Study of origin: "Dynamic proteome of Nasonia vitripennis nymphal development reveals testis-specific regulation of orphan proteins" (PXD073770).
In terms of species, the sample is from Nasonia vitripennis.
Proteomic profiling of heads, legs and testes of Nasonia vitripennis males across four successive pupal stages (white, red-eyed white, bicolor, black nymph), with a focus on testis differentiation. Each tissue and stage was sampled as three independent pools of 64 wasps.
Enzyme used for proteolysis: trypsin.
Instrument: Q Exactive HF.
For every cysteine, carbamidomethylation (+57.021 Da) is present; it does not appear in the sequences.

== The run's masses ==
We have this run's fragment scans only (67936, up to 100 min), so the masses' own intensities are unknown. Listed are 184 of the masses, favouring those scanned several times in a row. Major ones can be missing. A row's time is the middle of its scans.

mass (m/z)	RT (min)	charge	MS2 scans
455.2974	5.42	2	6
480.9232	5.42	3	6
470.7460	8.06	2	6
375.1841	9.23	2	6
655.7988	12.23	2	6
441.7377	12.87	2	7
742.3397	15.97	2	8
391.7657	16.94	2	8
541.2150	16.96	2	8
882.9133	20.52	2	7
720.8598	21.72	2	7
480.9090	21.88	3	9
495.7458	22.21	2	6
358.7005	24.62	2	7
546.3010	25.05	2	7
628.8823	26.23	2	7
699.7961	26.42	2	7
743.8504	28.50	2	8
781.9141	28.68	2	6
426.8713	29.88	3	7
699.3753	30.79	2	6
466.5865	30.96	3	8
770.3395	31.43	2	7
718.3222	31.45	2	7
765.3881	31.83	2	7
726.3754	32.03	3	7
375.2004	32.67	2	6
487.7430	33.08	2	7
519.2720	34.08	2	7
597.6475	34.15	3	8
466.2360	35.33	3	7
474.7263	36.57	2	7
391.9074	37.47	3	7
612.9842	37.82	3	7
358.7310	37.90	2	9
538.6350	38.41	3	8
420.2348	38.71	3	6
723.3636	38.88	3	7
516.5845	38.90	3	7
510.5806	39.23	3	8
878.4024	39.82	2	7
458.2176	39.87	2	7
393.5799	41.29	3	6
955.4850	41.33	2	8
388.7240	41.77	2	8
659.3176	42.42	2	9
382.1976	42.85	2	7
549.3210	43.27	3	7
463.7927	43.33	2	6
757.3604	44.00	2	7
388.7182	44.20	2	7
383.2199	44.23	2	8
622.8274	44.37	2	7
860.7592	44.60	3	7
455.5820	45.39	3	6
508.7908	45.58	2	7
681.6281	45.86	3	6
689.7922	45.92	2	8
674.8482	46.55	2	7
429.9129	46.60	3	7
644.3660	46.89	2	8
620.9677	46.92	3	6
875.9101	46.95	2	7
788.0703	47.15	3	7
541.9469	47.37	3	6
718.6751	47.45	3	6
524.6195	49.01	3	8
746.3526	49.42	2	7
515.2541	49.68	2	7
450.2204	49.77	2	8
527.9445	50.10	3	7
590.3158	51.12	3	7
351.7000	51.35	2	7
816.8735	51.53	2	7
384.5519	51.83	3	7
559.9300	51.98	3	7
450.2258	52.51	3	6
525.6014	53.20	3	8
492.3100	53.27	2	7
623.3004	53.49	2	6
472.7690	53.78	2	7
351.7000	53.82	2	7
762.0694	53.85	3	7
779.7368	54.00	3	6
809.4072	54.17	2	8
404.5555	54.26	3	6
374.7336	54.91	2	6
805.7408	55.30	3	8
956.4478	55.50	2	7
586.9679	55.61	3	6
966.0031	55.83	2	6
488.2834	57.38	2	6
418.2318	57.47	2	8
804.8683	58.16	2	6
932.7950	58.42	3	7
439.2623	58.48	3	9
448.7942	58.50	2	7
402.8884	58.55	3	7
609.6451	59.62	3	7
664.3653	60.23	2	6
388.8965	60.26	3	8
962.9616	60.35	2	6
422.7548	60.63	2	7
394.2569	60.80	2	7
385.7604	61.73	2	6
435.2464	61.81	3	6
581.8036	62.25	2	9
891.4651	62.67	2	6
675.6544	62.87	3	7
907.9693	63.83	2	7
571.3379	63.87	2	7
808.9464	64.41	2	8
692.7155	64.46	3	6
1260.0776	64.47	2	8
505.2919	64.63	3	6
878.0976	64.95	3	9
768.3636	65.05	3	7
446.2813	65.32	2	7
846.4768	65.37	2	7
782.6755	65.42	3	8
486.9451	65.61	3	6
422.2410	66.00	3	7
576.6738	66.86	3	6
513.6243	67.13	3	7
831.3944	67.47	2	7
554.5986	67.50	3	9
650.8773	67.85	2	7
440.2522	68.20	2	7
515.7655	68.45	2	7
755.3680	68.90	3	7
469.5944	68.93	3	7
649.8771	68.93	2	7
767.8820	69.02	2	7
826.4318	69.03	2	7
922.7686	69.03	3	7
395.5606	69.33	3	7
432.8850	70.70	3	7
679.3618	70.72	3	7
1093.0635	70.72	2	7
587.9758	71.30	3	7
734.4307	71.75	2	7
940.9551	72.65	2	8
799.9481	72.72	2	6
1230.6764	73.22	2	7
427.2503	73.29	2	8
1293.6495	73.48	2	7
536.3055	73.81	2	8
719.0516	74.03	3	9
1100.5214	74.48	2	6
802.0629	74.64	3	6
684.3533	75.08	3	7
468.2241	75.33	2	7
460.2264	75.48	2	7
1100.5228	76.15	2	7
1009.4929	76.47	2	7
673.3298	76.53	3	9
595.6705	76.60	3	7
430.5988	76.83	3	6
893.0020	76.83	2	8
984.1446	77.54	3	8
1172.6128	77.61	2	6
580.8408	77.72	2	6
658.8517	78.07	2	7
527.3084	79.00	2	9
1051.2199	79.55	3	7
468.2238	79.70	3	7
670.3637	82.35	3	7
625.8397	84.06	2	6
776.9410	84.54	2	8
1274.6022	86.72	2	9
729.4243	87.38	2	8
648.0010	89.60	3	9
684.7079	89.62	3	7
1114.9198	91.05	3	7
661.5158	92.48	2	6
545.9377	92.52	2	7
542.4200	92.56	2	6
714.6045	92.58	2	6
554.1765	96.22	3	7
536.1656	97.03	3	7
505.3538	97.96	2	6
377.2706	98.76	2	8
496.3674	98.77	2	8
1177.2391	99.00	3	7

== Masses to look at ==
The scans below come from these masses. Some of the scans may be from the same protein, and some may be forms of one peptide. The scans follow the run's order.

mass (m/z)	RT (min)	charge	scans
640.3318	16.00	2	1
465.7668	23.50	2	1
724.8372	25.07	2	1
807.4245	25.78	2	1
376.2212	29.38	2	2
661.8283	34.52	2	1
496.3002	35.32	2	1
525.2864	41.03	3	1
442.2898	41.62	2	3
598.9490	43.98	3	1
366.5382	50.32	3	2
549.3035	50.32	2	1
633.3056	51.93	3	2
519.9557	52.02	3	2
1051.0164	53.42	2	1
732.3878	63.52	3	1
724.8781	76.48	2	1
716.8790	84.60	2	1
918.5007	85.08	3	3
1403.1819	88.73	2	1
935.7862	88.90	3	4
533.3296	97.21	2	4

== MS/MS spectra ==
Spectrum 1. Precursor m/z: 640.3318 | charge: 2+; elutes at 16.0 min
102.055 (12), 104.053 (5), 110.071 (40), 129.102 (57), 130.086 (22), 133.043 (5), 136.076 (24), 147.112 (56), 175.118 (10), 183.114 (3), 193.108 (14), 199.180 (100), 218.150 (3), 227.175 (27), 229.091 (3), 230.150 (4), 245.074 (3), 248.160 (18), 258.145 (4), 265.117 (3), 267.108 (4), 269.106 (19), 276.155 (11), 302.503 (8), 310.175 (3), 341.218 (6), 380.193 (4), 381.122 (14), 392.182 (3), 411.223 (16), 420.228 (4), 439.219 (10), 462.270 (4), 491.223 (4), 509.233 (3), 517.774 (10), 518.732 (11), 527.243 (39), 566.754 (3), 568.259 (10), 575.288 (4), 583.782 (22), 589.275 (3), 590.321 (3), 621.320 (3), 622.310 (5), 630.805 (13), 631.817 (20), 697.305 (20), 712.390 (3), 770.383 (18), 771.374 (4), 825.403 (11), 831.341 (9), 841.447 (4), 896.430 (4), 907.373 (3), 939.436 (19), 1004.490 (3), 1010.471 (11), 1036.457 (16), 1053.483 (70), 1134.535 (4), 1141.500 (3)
Suggested sequence: LINNKEEYEK (confidence 0.99)
Marked peaks:
102.055,immonium E
129.102,y1-H2O
130.086,y1-NH3
136.076,immonium Y
147.112,y1
199.180,a2
227.175,b2
229.091,int(NN)
258.145,y2-H2O
276.155,y2
341.218,b3
439.219,y3
518.732,y8-NH3^2
527.243,y8^2
568.259,y4
583.782,y9^2
631.817,precursor-NH3^2
697.305,y5
712.390,b6
825.403,y6
841.447,b7
939.436,y7
1004.490,b8
1036.457,y8-NH3
1053.483,y8

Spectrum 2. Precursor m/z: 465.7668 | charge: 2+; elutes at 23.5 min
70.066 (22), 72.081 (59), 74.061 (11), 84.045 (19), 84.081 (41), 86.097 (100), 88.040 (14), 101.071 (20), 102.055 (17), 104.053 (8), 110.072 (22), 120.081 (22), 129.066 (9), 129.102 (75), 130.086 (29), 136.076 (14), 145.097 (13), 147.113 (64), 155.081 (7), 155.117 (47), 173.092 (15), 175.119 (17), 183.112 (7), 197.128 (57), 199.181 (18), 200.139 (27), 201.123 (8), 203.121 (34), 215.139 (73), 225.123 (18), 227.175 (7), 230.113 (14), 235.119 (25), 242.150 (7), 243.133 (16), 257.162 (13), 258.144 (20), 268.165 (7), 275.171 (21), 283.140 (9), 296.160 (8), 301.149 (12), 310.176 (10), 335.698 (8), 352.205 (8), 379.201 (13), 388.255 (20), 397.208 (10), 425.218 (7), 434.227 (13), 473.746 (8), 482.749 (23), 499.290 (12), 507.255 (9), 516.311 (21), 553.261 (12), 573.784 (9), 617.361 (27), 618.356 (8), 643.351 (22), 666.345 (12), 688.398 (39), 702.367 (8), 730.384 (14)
Suggested sequence: ELATQIQK (confidence 0.99)
Marked peaks:
74.061,immonium T
84.045,immonium E-H2O
84.081,immonium K-NH3
86.097,immonium L/I
101.071,immonium Q
102.055,a1
129.102,y1-H2O
130.086,y1-NH3
147.113,y1
215.139,a2
225.123,b2-H2O
243.133,b2
257.162,y2-H2O
258.144,y2-NH3
275.171,y2
283.140,int(ATQ-H2O)
296.160,b3-H2O
301.149,int(ATQ)
335.698,y6-H2O^2
388.255,y3
397.208,b4-H2O
499.290,y4-NH3
516.311,y4
617.361,y5
688.398,y6

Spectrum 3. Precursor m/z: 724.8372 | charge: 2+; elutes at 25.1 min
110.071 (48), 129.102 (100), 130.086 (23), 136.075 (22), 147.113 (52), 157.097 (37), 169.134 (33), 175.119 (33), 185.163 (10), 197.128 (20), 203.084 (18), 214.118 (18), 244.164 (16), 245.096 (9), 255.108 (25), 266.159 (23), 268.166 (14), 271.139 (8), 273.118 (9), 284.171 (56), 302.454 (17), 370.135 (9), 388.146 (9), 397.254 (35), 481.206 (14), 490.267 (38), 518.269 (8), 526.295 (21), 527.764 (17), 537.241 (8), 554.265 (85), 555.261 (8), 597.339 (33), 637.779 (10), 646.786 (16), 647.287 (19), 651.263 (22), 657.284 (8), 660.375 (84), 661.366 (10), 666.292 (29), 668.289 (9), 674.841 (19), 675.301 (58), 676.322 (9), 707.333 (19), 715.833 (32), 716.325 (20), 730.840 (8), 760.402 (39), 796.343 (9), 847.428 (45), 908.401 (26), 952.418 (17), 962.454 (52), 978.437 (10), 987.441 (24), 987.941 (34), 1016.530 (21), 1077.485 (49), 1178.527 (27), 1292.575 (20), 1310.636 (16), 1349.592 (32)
Suggested sequence: VGGGTDDSYAELHK (confidence 0.99)
Marked peaks:
110.071,immonium H
129.102,a2
130.086,y1-NH3
136.075,immonium Y
147.113,y1
157.097,b2
214.118,b3
266.159,y2-H2O
271.139,b4
273.118,int(GGGT)
284.171,y2
397.254,y3
526.295,y4
597.339,y5
637.779,y12-H2O^2
646.786,y12^2
647.287,y12^2+i
666.292,y13-H2O^2
675.301,y13^2
715.833,precursor-H2O^2
716.325,precursor-NH3^2
760.402,y6
847.428,y7
962.454,y8
1077.485,y9
1178.527,y10
1292.575,y12
1349.592,y13

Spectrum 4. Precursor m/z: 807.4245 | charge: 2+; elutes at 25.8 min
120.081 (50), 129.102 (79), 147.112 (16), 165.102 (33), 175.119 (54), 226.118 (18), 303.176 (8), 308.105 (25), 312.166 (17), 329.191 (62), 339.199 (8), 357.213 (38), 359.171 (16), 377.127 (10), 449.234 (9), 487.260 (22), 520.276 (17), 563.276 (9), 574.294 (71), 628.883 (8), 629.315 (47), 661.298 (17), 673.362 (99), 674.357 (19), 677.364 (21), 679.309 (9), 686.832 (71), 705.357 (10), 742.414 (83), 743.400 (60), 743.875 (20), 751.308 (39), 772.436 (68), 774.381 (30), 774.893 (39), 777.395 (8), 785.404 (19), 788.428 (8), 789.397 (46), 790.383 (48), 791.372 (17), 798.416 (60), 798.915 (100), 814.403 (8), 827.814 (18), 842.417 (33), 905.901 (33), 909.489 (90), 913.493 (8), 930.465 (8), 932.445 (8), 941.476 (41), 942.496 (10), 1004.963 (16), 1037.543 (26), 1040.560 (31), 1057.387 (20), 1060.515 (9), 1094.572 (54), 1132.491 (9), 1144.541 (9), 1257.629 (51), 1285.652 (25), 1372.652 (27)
Suggested sequence: KLDYGQHVVSGTPGR (confidence 0.99)
Marked peaks:
175.119,y1
312.166,y3-NH3
329.191,y3
339.199,b3-H2O
357.213,b3
487.260,y5
520.276,b4
574.294,y6
629.315,y12^2
673.362,y7
677.364,a6
686.832,y13^2
705.357,b6
772.436,y8
798.416,precursor-H2O^2
798.915,precursor-NH3^2
842.417,b7
909.489,y9
913.493,a8
941.476,b8
1037.543,y10
1040.560,b9
1094.572,y11
1257.629,y12
1285.652,b12
1372.652,y13

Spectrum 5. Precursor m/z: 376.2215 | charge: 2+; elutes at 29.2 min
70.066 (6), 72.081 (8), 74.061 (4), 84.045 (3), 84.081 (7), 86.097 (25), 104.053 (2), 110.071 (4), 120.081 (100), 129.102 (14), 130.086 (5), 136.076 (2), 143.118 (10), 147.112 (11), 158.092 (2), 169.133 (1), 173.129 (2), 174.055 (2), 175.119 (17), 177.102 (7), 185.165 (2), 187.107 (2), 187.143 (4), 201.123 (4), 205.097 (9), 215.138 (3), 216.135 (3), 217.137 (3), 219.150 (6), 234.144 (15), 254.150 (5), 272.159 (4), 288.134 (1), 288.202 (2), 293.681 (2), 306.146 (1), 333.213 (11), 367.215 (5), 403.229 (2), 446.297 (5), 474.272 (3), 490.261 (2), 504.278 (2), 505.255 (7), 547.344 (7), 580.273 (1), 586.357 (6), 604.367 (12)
Suggested sequence: FGTIVSK (confidence 0.99)
Marked peaks:
72.081,immonium V
74.061,immonium T
84.081,immonium K-NH3
86.097,immonium L/I
120.081,immonium F
129.102,y1-H2O
130.086,y1-NH3
147.112,y1
177.102,a2
187.107,int(VS)
205.097,b2
215.138,y4-NH3^2
216.135,y2-H2O
234.144,y2
254.150,int(GTI-H2O)
272.159,int(GTI)
288.134,b3-H2O
293.681,y6-H2O^2
306.146,b3
333.213,y3
367.215,precursor-H2O^2
446.297,y4
547.344,y5
586.357,y6-H2O
604.367,y6

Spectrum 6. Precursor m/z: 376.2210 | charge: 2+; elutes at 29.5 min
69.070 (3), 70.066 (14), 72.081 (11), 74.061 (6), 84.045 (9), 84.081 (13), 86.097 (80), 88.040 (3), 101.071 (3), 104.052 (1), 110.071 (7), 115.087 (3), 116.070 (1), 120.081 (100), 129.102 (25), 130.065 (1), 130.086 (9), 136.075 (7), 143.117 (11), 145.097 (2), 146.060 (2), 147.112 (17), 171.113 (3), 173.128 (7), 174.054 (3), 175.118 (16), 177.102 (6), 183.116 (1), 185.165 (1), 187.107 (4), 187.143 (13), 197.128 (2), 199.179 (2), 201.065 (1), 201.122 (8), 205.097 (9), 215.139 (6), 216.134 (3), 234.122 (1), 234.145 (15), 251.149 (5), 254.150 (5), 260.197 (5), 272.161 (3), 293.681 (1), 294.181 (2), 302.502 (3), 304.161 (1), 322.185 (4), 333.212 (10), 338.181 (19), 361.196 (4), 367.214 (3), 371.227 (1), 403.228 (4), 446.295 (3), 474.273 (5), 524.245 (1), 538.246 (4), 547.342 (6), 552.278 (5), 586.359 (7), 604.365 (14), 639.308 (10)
The same precursor as scan 5 and at about the same time. Shared peaks include scan 5's b2, y1, y2, y3, y4, y5 and y6.
Suggested sequence: FGTIVSK (confidence 0.99)
Marked peaks:
72.081,immonium V
74.061,immonium T
84.081,immonium K-NH3
86.097,immonium L/I
120.081,immonium F
129.102,y1-H2O
130.086,y1-NH3
147.112,y1
177.102,a2
187.107,int(VS)
205.097,b2
215.139,y4-NH3^2
216.134,y2-H2O
234.145,y2
254.150,int(GTI-H2O)
272.161,int(GTI)
293.681,y6-H2O^2
333.212,y3
367.214,precursor-H2O^2
371.227,int(GTIV)
446.295,y4
547.342,y5
586.359,y6-H2O
604.365,y6

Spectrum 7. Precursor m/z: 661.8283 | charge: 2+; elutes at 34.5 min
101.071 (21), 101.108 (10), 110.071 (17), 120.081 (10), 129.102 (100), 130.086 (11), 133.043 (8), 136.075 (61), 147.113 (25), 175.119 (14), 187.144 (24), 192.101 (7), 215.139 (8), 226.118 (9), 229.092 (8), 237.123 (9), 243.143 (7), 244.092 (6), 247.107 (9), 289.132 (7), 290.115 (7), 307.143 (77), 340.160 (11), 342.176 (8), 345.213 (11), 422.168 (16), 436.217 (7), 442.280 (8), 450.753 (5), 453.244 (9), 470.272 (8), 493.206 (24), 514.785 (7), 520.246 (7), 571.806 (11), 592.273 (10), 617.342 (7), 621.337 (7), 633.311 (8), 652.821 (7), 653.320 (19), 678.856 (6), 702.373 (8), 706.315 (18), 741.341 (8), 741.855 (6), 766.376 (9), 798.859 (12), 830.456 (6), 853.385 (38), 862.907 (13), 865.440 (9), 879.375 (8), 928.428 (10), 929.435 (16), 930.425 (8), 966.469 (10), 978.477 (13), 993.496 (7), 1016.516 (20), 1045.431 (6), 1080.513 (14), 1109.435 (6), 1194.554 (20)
Suggested sequence: KNNIFNVADCK (confidence 0.99)
Marked peaks:
101.108,a1
120.081,immonium F
129.102,y1-H2O
130.086,y1-NH3
133.043,immonium C(cam)
147.113,y1
226.118,b2-NH3
229.092,int(NN)
243.143,b2
289.132,y2-H2O
290.115,y2-NH3
307.143,y2
340.160,b3-NH3
342.176,int(NNI)
422.168,y3
453.244,b4-NH3
470.272,b4
493.206,y4
592.273,y5
617.342,b5
652.821,precursor-H2O^2
653.320,precursor-NH3^2
706.315,y6
830.456,b7
853.385,y7
966.469,y8
1016.516,b9
1080.513,y9
1194.554,y10

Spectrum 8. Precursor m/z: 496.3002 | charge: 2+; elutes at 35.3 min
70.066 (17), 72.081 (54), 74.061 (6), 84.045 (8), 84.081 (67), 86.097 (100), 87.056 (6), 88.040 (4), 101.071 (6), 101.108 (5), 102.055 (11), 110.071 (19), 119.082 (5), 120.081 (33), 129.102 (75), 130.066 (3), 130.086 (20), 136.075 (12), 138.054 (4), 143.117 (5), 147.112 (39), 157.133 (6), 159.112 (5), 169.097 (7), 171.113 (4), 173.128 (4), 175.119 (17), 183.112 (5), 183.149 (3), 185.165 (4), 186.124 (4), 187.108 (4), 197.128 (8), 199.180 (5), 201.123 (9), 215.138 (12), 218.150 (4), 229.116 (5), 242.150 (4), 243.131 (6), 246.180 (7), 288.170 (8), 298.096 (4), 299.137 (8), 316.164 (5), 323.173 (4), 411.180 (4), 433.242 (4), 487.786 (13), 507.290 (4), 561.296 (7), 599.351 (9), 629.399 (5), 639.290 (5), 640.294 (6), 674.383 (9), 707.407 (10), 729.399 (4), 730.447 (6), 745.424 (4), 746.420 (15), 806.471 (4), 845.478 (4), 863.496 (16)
Suggested sequence: KGVSINFVK (confidence 0.99)
Marked peaks:
72.081,immonium V
84.081,immonium K-NH3
86.097,immonium L/I
87.056,immonium N
101.108,a1
120.081,immonium F
129.102,y1-H2O
130.086,y1-NH3
147.112,y1
159.112,int(VS-CO)
169.097,b2-NH3
173.128,int(SI-CO)
183.112,int(SI-H2O)
186.124,b2
187.108,int(VS)
201.123,int(SI)
246.180,y2
487.786,precursor-NH3^2
507.290,y4
599.351,b6
707.407,y6
729.399,b7-NH3
746.420,b7
806.471,y7
845.478,b8
863.496,y8

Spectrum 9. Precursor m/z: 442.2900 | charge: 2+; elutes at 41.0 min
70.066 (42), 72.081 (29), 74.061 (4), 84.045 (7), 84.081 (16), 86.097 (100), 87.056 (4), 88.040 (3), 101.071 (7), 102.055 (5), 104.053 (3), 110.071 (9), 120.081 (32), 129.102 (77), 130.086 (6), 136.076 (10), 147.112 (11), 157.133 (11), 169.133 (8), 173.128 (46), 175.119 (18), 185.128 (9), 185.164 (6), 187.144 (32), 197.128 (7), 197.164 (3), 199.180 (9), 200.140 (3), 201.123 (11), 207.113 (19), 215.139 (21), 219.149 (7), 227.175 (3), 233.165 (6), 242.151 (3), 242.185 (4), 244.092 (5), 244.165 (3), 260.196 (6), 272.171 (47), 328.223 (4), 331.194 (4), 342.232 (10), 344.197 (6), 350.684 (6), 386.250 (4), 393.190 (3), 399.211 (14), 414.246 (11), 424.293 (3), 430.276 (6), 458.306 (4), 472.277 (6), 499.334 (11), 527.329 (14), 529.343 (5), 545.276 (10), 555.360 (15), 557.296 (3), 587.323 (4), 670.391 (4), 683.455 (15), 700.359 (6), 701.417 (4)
Suggested sequence: SIKIPGIR (confidence 0.85)
Marked peaks:
70.066,immonium P
84.081,immonium K-NH3
86.097,immonium L/I
173.128,a2
175.119,y1
201.123,b2
342.232,y6^2
424.293,b4-H2O
555.360,y5
683.455,y6

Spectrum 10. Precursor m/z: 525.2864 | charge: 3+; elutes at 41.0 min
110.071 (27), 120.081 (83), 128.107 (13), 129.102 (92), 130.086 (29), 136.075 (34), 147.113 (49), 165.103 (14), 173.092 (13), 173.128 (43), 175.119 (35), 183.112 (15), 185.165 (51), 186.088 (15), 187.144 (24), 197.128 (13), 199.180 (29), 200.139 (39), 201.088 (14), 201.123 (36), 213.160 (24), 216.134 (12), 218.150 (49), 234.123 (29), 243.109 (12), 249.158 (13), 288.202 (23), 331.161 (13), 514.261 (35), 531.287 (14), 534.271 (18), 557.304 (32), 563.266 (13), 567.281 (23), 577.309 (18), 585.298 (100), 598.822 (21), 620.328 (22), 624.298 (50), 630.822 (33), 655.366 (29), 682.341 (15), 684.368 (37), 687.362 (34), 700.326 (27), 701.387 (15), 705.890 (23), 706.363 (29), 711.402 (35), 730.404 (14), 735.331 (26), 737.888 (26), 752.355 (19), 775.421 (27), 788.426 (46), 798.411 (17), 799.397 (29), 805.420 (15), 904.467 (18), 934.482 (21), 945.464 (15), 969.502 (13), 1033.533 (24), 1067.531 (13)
Suggested sequence: VTLM(+15.99)EIPSRNEIR (confidence 0.99)
Marked peaks:
173.128,a2
175.119,y1
183.112,b2-H2O
201.123,b2
288.202,y2
514.261,y4-NH3
531.287,y4
557.304,y9^2
598.822,y10-CH4SO^2
630.822,y10^2
655.366,y11-CH4SO^2
687.362,y11^2
705.890,y12-CH4SO^2
737.888,y12^2

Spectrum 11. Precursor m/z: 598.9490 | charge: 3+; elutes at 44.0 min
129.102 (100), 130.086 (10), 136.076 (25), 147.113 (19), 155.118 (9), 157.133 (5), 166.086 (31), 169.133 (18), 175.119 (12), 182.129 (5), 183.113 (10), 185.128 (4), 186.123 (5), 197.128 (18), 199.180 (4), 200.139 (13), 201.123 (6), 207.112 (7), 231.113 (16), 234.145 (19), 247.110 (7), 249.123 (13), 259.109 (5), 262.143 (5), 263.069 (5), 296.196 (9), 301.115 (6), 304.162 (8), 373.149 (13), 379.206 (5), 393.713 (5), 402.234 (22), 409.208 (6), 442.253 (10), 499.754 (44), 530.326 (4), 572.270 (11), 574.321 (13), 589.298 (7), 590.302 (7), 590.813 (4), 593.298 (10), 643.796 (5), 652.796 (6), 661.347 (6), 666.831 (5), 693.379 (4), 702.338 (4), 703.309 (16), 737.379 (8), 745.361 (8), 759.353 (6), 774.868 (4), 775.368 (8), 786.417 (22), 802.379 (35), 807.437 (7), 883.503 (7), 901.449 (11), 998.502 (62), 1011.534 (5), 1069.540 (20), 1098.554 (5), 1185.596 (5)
Suggested sequence: VM(+15.99)DTFSSGFNYKPASK (confidence 0.99)
Marked peaks:
129.102,y1-H2O
130.086,y1-NH3
136.076,immonium Y
147.113,y1
183.113,b2-CH4SO
234.145,y2
247.110,b2
402.234,y4
530.326,y5
593.298,y11^2
666.831,y12^2
774.868,y14^2
807.437,y7
1011.534,y9
1098.554,y10
1185.596,y11

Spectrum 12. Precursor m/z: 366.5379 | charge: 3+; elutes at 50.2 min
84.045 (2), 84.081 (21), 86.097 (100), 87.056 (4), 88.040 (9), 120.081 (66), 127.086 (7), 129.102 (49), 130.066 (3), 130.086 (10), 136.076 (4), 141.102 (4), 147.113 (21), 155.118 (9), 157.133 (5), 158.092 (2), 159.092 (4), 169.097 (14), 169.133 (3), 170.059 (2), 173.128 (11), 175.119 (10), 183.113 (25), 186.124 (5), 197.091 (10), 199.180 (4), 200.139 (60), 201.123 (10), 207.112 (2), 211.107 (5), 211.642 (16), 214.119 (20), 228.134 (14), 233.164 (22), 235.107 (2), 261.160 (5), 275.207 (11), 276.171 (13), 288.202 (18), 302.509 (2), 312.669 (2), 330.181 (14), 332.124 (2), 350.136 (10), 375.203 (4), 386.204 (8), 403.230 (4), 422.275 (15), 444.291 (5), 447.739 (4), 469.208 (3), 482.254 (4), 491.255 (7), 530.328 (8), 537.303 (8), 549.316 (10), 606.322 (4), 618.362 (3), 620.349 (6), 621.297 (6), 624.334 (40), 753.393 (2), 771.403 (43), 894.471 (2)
Suggested sequence: VNLFSDFKK (confidence 0.99)
Marked peaks:
84.081,immonium K-NH3
86.097,immonium L/I
87.056,immonium N
88.040,immonium D
120.081,immonium F
129.102,y1-H2O
130.086,y1-NH3
147.113,y1
186.124,a2
197.091,b2-NH3
200.139,int(NL-CO)
207.112,int(FS-CO)
211.642,y3^2
214.119,b2
228.134,int(NL)
233.164,int(LF-CO)
235.107,int(FS)
261.160,int(LF)
275.207,y2
276.171,int(FK)
312.669,y5^2
332.124,int(FSD-H2O)
350.136,int(FSD)
375.203,int(NLF)
386.204,y6^2
422.275,y3
491.255,y8-NH3^2
537.303,y4
606.322,y5-H2O
624.334,y5
753.393,y6-H2O
771.403,y6

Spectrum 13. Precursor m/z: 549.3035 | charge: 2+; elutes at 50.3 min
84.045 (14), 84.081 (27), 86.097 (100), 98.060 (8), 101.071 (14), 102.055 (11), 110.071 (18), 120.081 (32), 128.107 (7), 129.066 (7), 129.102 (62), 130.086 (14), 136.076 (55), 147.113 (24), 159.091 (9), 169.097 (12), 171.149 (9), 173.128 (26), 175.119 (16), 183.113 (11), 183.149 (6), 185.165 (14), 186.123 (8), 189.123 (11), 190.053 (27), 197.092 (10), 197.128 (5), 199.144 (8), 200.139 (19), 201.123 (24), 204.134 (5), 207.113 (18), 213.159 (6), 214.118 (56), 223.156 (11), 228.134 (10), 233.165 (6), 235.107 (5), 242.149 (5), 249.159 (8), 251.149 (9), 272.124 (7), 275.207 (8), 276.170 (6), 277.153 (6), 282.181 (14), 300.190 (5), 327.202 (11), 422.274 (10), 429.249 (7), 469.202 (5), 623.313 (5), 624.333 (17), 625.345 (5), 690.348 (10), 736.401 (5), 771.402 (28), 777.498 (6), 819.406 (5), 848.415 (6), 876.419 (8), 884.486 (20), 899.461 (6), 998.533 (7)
The same neutral mass as scan 12, at another charge and at about the same time. Recurring here: scan 12's b2, y1, y2, y3, y5 and y6.
Suggested sequence: VNLFSDFKK (confidence 0.99)
Marked peaks:
84.081,immonium K-NH3
86.097,immonium L/I
120.081,immonium F
129.102,y1-H2O
130.086,y1-NH3
147.113,y1
186.123,a2
197.092,b2-NH3
214.118,b2
275.207,y2
327.202,b3
422.274,y3
624.333,y5
771.402,y6
884.486,y7
998.533,y8

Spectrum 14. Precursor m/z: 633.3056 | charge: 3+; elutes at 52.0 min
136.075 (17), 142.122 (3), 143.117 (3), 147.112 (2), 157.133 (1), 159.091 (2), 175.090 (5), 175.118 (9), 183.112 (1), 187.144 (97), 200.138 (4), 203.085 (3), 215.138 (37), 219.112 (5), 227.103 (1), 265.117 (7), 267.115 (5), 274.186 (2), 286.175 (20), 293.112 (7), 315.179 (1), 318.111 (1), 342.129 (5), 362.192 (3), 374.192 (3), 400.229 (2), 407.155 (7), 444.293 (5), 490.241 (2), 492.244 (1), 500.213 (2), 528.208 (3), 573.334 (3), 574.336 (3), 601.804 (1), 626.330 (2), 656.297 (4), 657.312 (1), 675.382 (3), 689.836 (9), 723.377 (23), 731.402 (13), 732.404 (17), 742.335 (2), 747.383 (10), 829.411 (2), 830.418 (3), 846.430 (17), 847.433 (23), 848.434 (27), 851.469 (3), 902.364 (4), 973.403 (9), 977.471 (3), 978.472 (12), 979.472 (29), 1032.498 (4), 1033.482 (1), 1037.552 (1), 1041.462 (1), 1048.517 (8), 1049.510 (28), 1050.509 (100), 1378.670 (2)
Suggested sequence: YENIPEDWKPPEPQR (confidence 0.90)
Marked peaks:
136.075,immonium Y
159.091,immonium W
175.118,y1
265.117,a2
293.112,b2
362.192,y6^2
400.229,y3
407.155,b3
626.330,y5
689.836,y11^2
723.377,y6
851.469,y7
1037.552,y8
1378.670,y11

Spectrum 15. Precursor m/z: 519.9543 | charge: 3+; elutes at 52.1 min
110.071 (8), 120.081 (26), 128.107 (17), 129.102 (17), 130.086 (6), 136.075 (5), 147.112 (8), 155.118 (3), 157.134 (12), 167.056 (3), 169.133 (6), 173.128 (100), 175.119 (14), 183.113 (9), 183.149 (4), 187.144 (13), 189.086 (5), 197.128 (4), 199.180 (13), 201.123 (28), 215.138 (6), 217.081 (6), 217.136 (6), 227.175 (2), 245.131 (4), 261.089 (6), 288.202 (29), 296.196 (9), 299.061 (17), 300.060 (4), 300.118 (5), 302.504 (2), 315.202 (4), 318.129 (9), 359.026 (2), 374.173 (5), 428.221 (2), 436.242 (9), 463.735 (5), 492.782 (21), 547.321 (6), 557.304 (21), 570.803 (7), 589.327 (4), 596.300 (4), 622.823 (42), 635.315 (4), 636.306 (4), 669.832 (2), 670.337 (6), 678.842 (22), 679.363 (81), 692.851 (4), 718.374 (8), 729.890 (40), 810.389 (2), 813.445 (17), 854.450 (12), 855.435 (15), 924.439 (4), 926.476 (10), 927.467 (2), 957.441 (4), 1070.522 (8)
Relative to scan 10, this peptide measures about 16.00 Da lighter. Recurring here: scan 10's b2, y1, y2 and y9^2. Shifted by that mass, divided by the ion's charge: scan 10's y10^2 to 622.823, y11^2 to 679.363, y12^2 to 729.890.
Suggested sequence: VTLMEIPSRNEIR (confidence 0.99)
Marked peaks:
173.128,a2
175.119,y1
183.113,b2-H2O
187.144,int(TL-CO)
197.128,int(TL-H2O)
201.123,b2
215.138,int(TL)
217.136,int(LM-CO)
245.131,int(LM)
261.089,int(ME)
288.202,y2
296.196,b3-H2O
374.173,int(LME)
436.242,y7^2
492.782,y8^2
557.304,y9^2
622.823,y10^2
679.363,y11^2
729.890,y12^2
854.450,y7-NH3

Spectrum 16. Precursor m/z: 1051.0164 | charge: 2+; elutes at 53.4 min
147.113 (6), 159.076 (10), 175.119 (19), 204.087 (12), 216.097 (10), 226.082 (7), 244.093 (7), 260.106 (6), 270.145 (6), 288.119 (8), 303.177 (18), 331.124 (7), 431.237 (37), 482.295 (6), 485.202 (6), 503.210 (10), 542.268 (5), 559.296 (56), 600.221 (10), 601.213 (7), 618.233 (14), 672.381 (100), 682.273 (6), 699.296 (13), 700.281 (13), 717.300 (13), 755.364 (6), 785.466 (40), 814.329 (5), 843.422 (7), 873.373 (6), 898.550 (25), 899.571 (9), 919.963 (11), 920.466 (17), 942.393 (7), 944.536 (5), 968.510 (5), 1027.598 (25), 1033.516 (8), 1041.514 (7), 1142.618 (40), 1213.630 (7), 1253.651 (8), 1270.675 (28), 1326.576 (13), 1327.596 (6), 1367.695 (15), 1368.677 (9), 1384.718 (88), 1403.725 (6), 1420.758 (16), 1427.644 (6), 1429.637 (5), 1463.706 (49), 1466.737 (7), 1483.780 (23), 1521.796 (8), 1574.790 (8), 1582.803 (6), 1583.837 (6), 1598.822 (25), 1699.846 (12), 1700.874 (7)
Suggested sequence: SAENTDVNQDELILQQQR (confidence 0.99)
Marked peaks:
159.076,b2
175.119,y1
216.097,int(NT)
226.082,int(EN-H2O)
244.093,int(EN)
288.119,b3
303.177,y2
331.124,int(NTD)
431.237,y3
485.202,b5-H2O
503.210,b5
542.268,y4-NH3
559.296,y4
600.221,b6-H2O
601.213,b6-NH3
618.233,b6
672.381,y5
699.296,b7-H2O
700.281,b7-NH3
717.300,b7
785.466,y6
814.329,b8-NH3
898.550,y7
942.393,b9-NH3
1027.598,y8
1142.618,y9
1253.651,y10-NH3
1270.675,y10
1367.695,y11-NH3
1384.718,y11
1429.637,b13
1483.780,y12
1598.822,y13
1699.846,y14

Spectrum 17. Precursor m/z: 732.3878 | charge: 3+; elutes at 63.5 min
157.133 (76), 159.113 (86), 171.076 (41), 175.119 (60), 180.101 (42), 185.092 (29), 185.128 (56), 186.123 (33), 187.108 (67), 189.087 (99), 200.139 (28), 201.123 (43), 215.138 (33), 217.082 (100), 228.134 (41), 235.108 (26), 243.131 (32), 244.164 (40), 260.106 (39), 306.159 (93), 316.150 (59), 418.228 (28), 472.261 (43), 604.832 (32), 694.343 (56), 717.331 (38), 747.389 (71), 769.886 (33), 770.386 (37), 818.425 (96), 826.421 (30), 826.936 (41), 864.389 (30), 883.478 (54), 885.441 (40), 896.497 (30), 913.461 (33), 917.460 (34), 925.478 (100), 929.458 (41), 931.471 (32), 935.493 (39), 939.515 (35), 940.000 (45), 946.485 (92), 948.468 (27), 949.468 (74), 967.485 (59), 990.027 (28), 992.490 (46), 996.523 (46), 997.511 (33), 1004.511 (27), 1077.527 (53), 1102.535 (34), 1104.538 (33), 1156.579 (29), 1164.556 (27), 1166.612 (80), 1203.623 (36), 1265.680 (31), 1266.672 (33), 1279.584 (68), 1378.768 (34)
Suggested sequence: SETSQNAVLVGLAPEKFNYK (confidence 0.90)
Marked peaks:
189.087,a2
217.082,b2
925.478,y7
939.515,y17^2
990.027,y18^2
996.523,y8
1166.612,y10
1265.680,y11
1378.768,y12

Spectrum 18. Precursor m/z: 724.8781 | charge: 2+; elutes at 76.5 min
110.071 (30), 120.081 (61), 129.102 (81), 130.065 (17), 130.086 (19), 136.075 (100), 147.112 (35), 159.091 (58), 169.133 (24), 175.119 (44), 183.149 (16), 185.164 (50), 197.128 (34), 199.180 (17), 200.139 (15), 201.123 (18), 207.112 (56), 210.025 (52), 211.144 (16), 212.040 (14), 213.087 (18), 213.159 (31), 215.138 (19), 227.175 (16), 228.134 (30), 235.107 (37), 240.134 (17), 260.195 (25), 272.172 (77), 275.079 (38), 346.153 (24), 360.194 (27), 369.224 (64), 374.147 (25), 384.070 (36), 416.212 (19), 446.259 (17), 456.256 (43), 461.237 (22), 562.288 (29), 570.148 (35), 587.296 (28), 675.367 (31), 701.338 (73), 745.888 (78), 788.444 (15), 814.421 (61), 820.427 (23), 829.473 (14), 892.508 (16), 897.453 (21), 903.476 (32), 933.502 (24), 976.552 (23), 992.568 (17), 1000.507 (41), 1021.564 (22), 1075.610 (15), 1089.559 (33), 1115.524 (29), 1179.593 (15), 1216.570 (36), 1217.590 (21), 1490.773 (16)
Suggested sequence: LVM(+15.99)WDILTGQEK (confidence 0.99)
Marked peaks:
129.102,y1-H2O
130.086,y1-NH3
147.112,y1
159.091,immonium W
185.164,a2
213.159,b2
360.194,b3
461.237,y4
562.288,y5
675.367,y6
788.444,y7
903.476,y8
1089.559,y9
Probably co-isolated: AYTDWLNMSPPR/2 at m/z 725.85, with y1 175.119, b2 235.107, y2 272.172, y3 369.224, y4 456.256, y5 587.296, y6 701.338, y7 814.421, y8 1000.507, y9 1115.524, y10 1216.570

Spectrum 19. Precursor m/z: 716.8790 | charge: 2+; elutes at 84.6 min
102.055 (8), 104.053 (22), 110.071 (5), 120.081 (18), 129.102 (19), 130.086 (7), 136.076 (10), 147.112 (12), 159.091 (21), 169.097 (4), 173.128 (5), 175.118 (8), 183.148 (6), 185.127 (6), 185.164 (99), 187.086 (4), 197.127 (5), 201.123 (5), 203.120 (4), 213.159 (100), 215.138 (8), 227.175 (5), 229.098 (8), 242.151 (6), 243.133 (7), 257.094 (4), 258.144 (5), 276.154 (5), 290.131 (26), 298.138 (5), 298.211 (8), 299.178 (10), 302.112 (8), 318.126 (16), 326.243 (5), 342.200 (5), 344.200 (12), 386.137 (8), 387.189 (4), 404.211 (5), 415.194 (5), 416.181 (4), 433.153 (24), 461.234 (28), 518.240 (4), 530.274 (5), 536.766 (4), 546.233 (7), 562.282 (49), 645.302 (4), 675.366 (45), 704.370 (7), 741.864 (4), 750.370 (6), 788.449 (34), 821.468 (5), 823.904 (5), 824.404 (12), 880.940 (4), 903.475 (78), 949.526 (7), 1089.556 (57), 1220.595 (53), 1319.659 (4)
Compared with scan 18, the neutral mass is about 16.00 Da lighter. The peaks in common include scan 18's b2, y1, y4, y5, y6, y7, y8 and y9. Shifted by that mass: that scan's b3 to 344.200.
Suggested sequence: LVMWDILTGQEK (confidence 0.99)
Marked peaks:
102.055,immonium E
104.053,immonium M
129.102,y1-H2O
130.086,y1-NH3
147.112,y1
159.091,immonium W
185.164,a2
197.127,int(LT-H2O)
213.159,b2
215.138,int(LT)
227.175,int(IL)
258.144,y2-H2O
276.154,y2
290.131,int(MW-CO)
302.112,int(WD)
318.126,int(MW)
342.200,int(DIL)
344.200,b3
387.189,y3-NH3
404.211,y3
415.194,int(WDI)
433.153,int(MWD)
461.234,y4
530.274,b4
536.766,y9-NH3^2
546.233,int(MWDI)
562.282,y5
645.302,b5
675.366,y6
788.449,y7
903.475,y8
1089.556,y9
1220.595,y10
1319.659,y11

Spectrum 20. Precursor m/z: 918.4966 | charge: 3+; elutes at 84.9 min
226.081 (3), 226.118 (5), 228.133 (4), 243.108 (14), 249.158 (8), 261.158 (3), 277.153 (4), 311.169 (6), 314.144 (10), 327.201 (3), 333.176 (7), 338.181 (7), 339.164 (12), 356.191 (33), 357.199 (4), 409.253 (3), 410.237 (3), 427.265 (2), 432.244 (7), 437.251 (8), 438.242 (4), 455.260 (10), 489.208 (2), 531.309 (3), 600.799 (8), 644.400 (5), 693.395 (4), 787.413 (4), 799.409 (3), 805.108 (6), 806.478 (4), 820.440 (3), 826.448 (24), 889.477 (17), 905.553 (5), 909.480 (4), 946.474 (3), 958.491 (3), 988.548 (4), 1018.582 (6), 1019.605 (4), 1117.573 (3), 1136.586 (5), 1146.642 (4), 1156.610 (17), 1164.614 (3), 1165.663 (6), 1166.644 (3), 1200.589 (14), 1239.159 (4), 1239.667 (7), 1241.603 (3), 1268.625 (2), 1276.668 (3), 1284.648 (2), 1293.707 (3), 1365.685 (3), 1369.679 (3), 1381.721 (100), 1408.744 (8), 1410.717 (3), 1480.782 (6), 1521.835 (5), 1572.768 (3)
Suggested sequence: YLPPATQVVLVSATLPHEILEM(+15.99)TSK (confidence 0.60)
Marked peaks:
249.158,a2
277.153,b2
356.191,b3-H2O
600.799,y10^2
826.448,y23^3
1136.586,y10-CH4SO
1200.589,y10
1239.159,y23^2
1239.667,y23^2+i
1572.768,y14

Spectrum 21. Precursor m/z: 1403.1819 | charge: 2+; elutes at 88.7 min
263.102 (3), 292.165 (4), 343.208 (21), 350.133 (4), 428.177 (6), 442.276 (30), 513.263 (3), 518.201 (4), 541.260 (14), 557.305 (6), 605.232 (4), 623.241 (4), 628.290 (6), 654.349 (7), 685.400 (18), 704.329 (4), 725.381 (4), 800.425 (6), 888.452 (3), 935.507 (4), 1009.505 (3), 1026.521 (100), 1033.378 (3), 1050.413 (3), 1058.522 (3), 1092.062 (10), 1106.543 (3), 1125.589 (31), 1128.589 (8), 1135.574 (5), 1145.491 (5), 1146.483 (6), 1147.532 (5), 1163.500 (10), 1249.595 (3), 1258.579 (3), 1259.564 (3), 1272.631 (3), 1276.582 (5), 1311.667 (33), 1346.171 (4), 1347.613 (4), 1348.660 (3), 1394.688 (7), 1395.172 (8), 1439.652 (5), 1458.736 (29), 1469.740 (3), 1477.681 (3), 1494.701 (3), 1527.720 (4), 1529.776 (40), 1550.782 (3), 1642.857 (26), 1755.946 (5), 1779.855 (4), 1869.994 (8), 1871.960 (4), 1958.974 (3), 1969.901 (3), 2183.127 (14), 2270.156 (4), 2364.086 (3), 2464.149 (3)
Suggested sequence: DFSWSPTDNIIAFWVPEDKDVPAR (confidence 0.99)
Marked peaks:
263.102,b2
343.208,y3
350.133,b3
428.177,int(PTDN)
442.276,y4
518.201,b4-H2O
541.260,int(PTDNI)
557.305,y5
605.232,b5-H2O
623.241,b5
654.349,int(PTDNII)
685.400,y6
800.425,y7
935.507,y16^2
1009.505,y9-NH3
1026.521,y9
1033.378,b9-NH3
1050.413,b9
1092.062,y19^2
1125.589,y10
1135.574,y20^2
1145.491,b10-H2O
1146.483,b10-NH3
1163.500,b10
1258.579,b11-H2O
1259.564,b11-NH3
1276.582,b11
1311.667,y11
1347.613,b12
1458.736,y12
1477.681,b13-NH3
1494.701,b13
1529.776,y13
1642.857,y14
1755.946,y15
1779.855,b15
1869.994,y16
2183.127,y19
2270.156,y20
2364.086,b20

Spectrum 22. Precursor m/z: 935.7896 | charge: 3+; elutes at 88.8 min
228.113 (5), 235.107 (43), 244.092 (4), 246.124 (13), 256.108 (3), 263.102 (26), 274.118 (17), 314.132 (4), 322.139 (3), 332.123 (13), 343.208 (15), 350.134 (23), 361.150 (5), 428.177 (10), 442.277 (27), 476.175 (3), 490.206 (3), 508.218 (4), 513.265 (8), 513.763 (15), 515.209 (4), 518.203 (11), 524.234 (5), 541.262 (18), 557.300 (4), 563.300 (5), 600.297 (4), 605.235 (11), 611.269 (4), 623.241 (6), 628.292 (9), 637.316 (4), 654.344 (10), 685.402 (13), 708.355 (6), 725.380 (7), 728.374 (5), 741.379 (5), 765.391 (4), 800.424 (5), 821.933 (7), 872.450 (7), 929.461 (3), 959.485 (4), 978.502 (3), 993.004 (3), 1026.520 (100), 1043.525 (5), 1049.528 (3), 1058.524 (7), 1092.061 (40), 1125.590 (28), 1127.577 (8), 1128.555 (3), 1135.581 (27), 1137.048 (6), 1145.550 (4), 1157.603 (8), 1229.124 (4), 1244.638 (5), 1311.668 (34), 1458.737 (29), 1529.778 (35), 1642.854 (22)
The same neutral mass as scan 21, in a different charge state and at about the same time. The peaks in common include that scan's y9, y10, y11, y12, y13, y14, y19^2 and y20^2.
Suggested sequence: DFSWSPTDNIIAFWVPEDKDVPAR (confidence 0.99)
Marked peaks:
235.107,a2
246.124,int(SW-CO)
256.108,int(SW-H2O)
263.102,b2
274.118,int(SW)
314.132,int(PTD)
322.139,a3
332.123,b3-H2O
343.208,y3
350.134,b3
361.150,int(SWS)
428.177,int(PTDN)
442.277,y4
508.218,int(FSWS)
513.763,y9^2
518.203,b4-H2O
541.262,int(PTDNI)
557.300,y5
563.300,y10^2
605.235,b5-H2O
623.241,b5
654.344,int(PTDNII)
685.402,y6
765.391,y13^2
800.424,y7
821.933,y14^2
929.461,y8
993.004,y17^2
1026.520,y9
1043.525,y18^2
1092.061,y19^2
1125.590,y10
1135.581,y20^2
1311.668,y11
1458.737,y12
1529.778,y13
1642.854,y14

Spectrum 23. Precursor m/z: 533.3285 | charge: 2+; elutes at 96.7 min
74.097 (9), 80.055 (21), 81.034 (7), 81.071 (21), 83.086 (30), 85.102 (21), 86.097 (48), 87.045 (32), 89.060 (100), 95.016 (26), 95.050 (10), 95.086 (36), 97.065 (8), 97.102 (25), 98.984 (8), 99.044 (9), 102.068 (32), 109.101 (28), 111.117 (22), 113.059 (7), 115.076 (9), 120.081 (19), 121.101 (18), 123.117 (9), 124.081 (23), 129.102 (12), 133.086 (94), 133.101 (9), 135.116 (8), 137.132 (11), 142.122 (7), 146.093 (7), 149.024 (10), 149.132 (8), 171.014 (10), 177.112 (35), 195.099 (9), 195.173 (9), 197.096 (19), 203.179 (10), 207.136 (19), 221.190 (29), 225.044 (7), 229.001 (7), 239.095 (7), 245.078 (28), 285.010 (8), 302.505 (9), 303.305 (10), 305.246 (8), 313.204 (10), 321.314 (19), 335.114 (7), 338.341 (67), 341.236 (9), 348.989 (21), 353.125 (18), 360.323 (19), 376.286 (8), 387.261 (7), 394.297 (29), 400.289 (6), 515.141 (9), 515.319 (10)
Suggested sequence: none found

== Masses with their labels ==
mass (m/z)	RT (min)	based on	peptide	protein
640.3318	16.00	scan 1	LINNKEEYEK	ubiquitinyl hydrolase 1 (A0A7M7G4C3)
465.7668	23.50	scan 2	ELATQIQK	RNA helicase (A0A7M7QEN9)
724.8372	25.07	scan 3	VGGGTDDSYAELHK	ubiquitinyl hydrolase 1 (A0A7M7G4C3)
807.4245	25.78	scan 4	KLDYGQHVVSGTPGR	RNA helicase (A0A7M7QEN9)
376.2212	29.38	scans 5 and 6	FGTIVSK	Eukaryotic translation initiation factor 3 subunit B (A0A7M7GFP2)
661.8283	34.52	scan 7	KNNIFNVADCK	Eukaryotic translation initiation factor 3 subunit B (A0A7M7GFP2)
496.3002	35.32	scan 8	KGVSINFVK	RNA helicase (A0A7M7QEN9)
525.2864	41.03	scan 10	VTLM(+15.99)EIPSRNEIR	Eukaryotic translation initiation factor 3 subunit B (A0A7M7GFP2)
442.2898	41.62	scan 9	SIKIPGIR	Eukaryotic translation initiation factor 3 subunit B (A0A7M7GFP2)
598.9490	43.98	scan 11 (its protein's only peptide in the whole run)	VM(+15.99)DTFSSGFNYKPASK	Transmembrane protein 120 homolog (A0A7M7G8Z5) (rests on one peptide)
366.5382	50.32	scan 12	VNLFSDFKK	Eukaryotic translation initiation factor 3 subunit B (A0A7M7GFP2)
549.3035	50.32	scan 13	VNLFSDFKK	Eukaryotic translation initiation factor 3 subunit B (A0A7M7GFP2)
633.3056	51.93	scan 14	YENIPEDWKPPEPQR	Eukaryotic translation initiation factor 3 subunit B (A0A7M7GFP2)
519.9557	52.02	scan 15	VTLMEIPSRNEIR	Eukaryotic translation initiation factor 3 subunit B (A0A7M7GFP2)
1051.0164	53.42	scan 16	SAENTDVNQDELILQQQR	ubiquitinyl hydrolase 1 (A0A7M7G4C3)
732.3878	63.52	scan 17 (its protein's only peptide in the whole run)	SETSQNAVLVGLAPEKFNYK	Haloacid dehalogenase-like hydrolase domain-containing protein 2 (A0A7M7Q8B9) (rests on one peptide)
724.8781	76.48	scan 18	LVM(+15.99)WDILTGQEK	Eukaryotic translation initiation factor 3 subunit B (A0A7M7GFP2)
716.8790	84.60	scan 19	LVMWDILTGQEK	Eukaryotic translation initiation factor 3 subunit B (A0A7M7GFP2)
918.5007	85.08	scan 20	YLPPATQVVLVSATLPHEILEM(+15.99)TSK (uncertain)	RNA helicase (A0A7M7QEN9), if the peptide is right
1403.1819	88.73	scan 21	DFSWSPTDNIIAFWVPEDKDVPAR	Eukaryotic translation initiation factor 3 subunit B (A0A7M7GFP2)
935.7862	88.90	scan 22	DFSWSPTDNIIAFWVPEDKDVPAR	Eukaryotic translation initiation factor 3 subunit B (A0A7M7GFP2)
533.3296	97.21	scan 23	unlabelled	-

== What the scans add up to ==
- Scans 1, 3 and 16: 3 peptides of ubiquitinyl hydrolase 1 (100118027, A0A7M7G4C3). These scans cover residues 10-27, 95-104 and 140-153 of its 264 residues.
- Scans 2, 4 and 8: 3 peptides of RNA helicase (A0A7M7QEN9). These scans cover residues 111-118, 146-160 and 368-376 of its 405 residues. Scan 20 may belong here too.
- Scans 5, 6, 7, 9, 10, 12, 13, 14, 15, 18, 19, 21 and 22: 8 peptides of Eukaryotic translation initiation factor 3 subunit B (A0A7M7GFP2). These scans cover residues 86-92, 136-159, 278-289 and 335-390 of its 704 residues.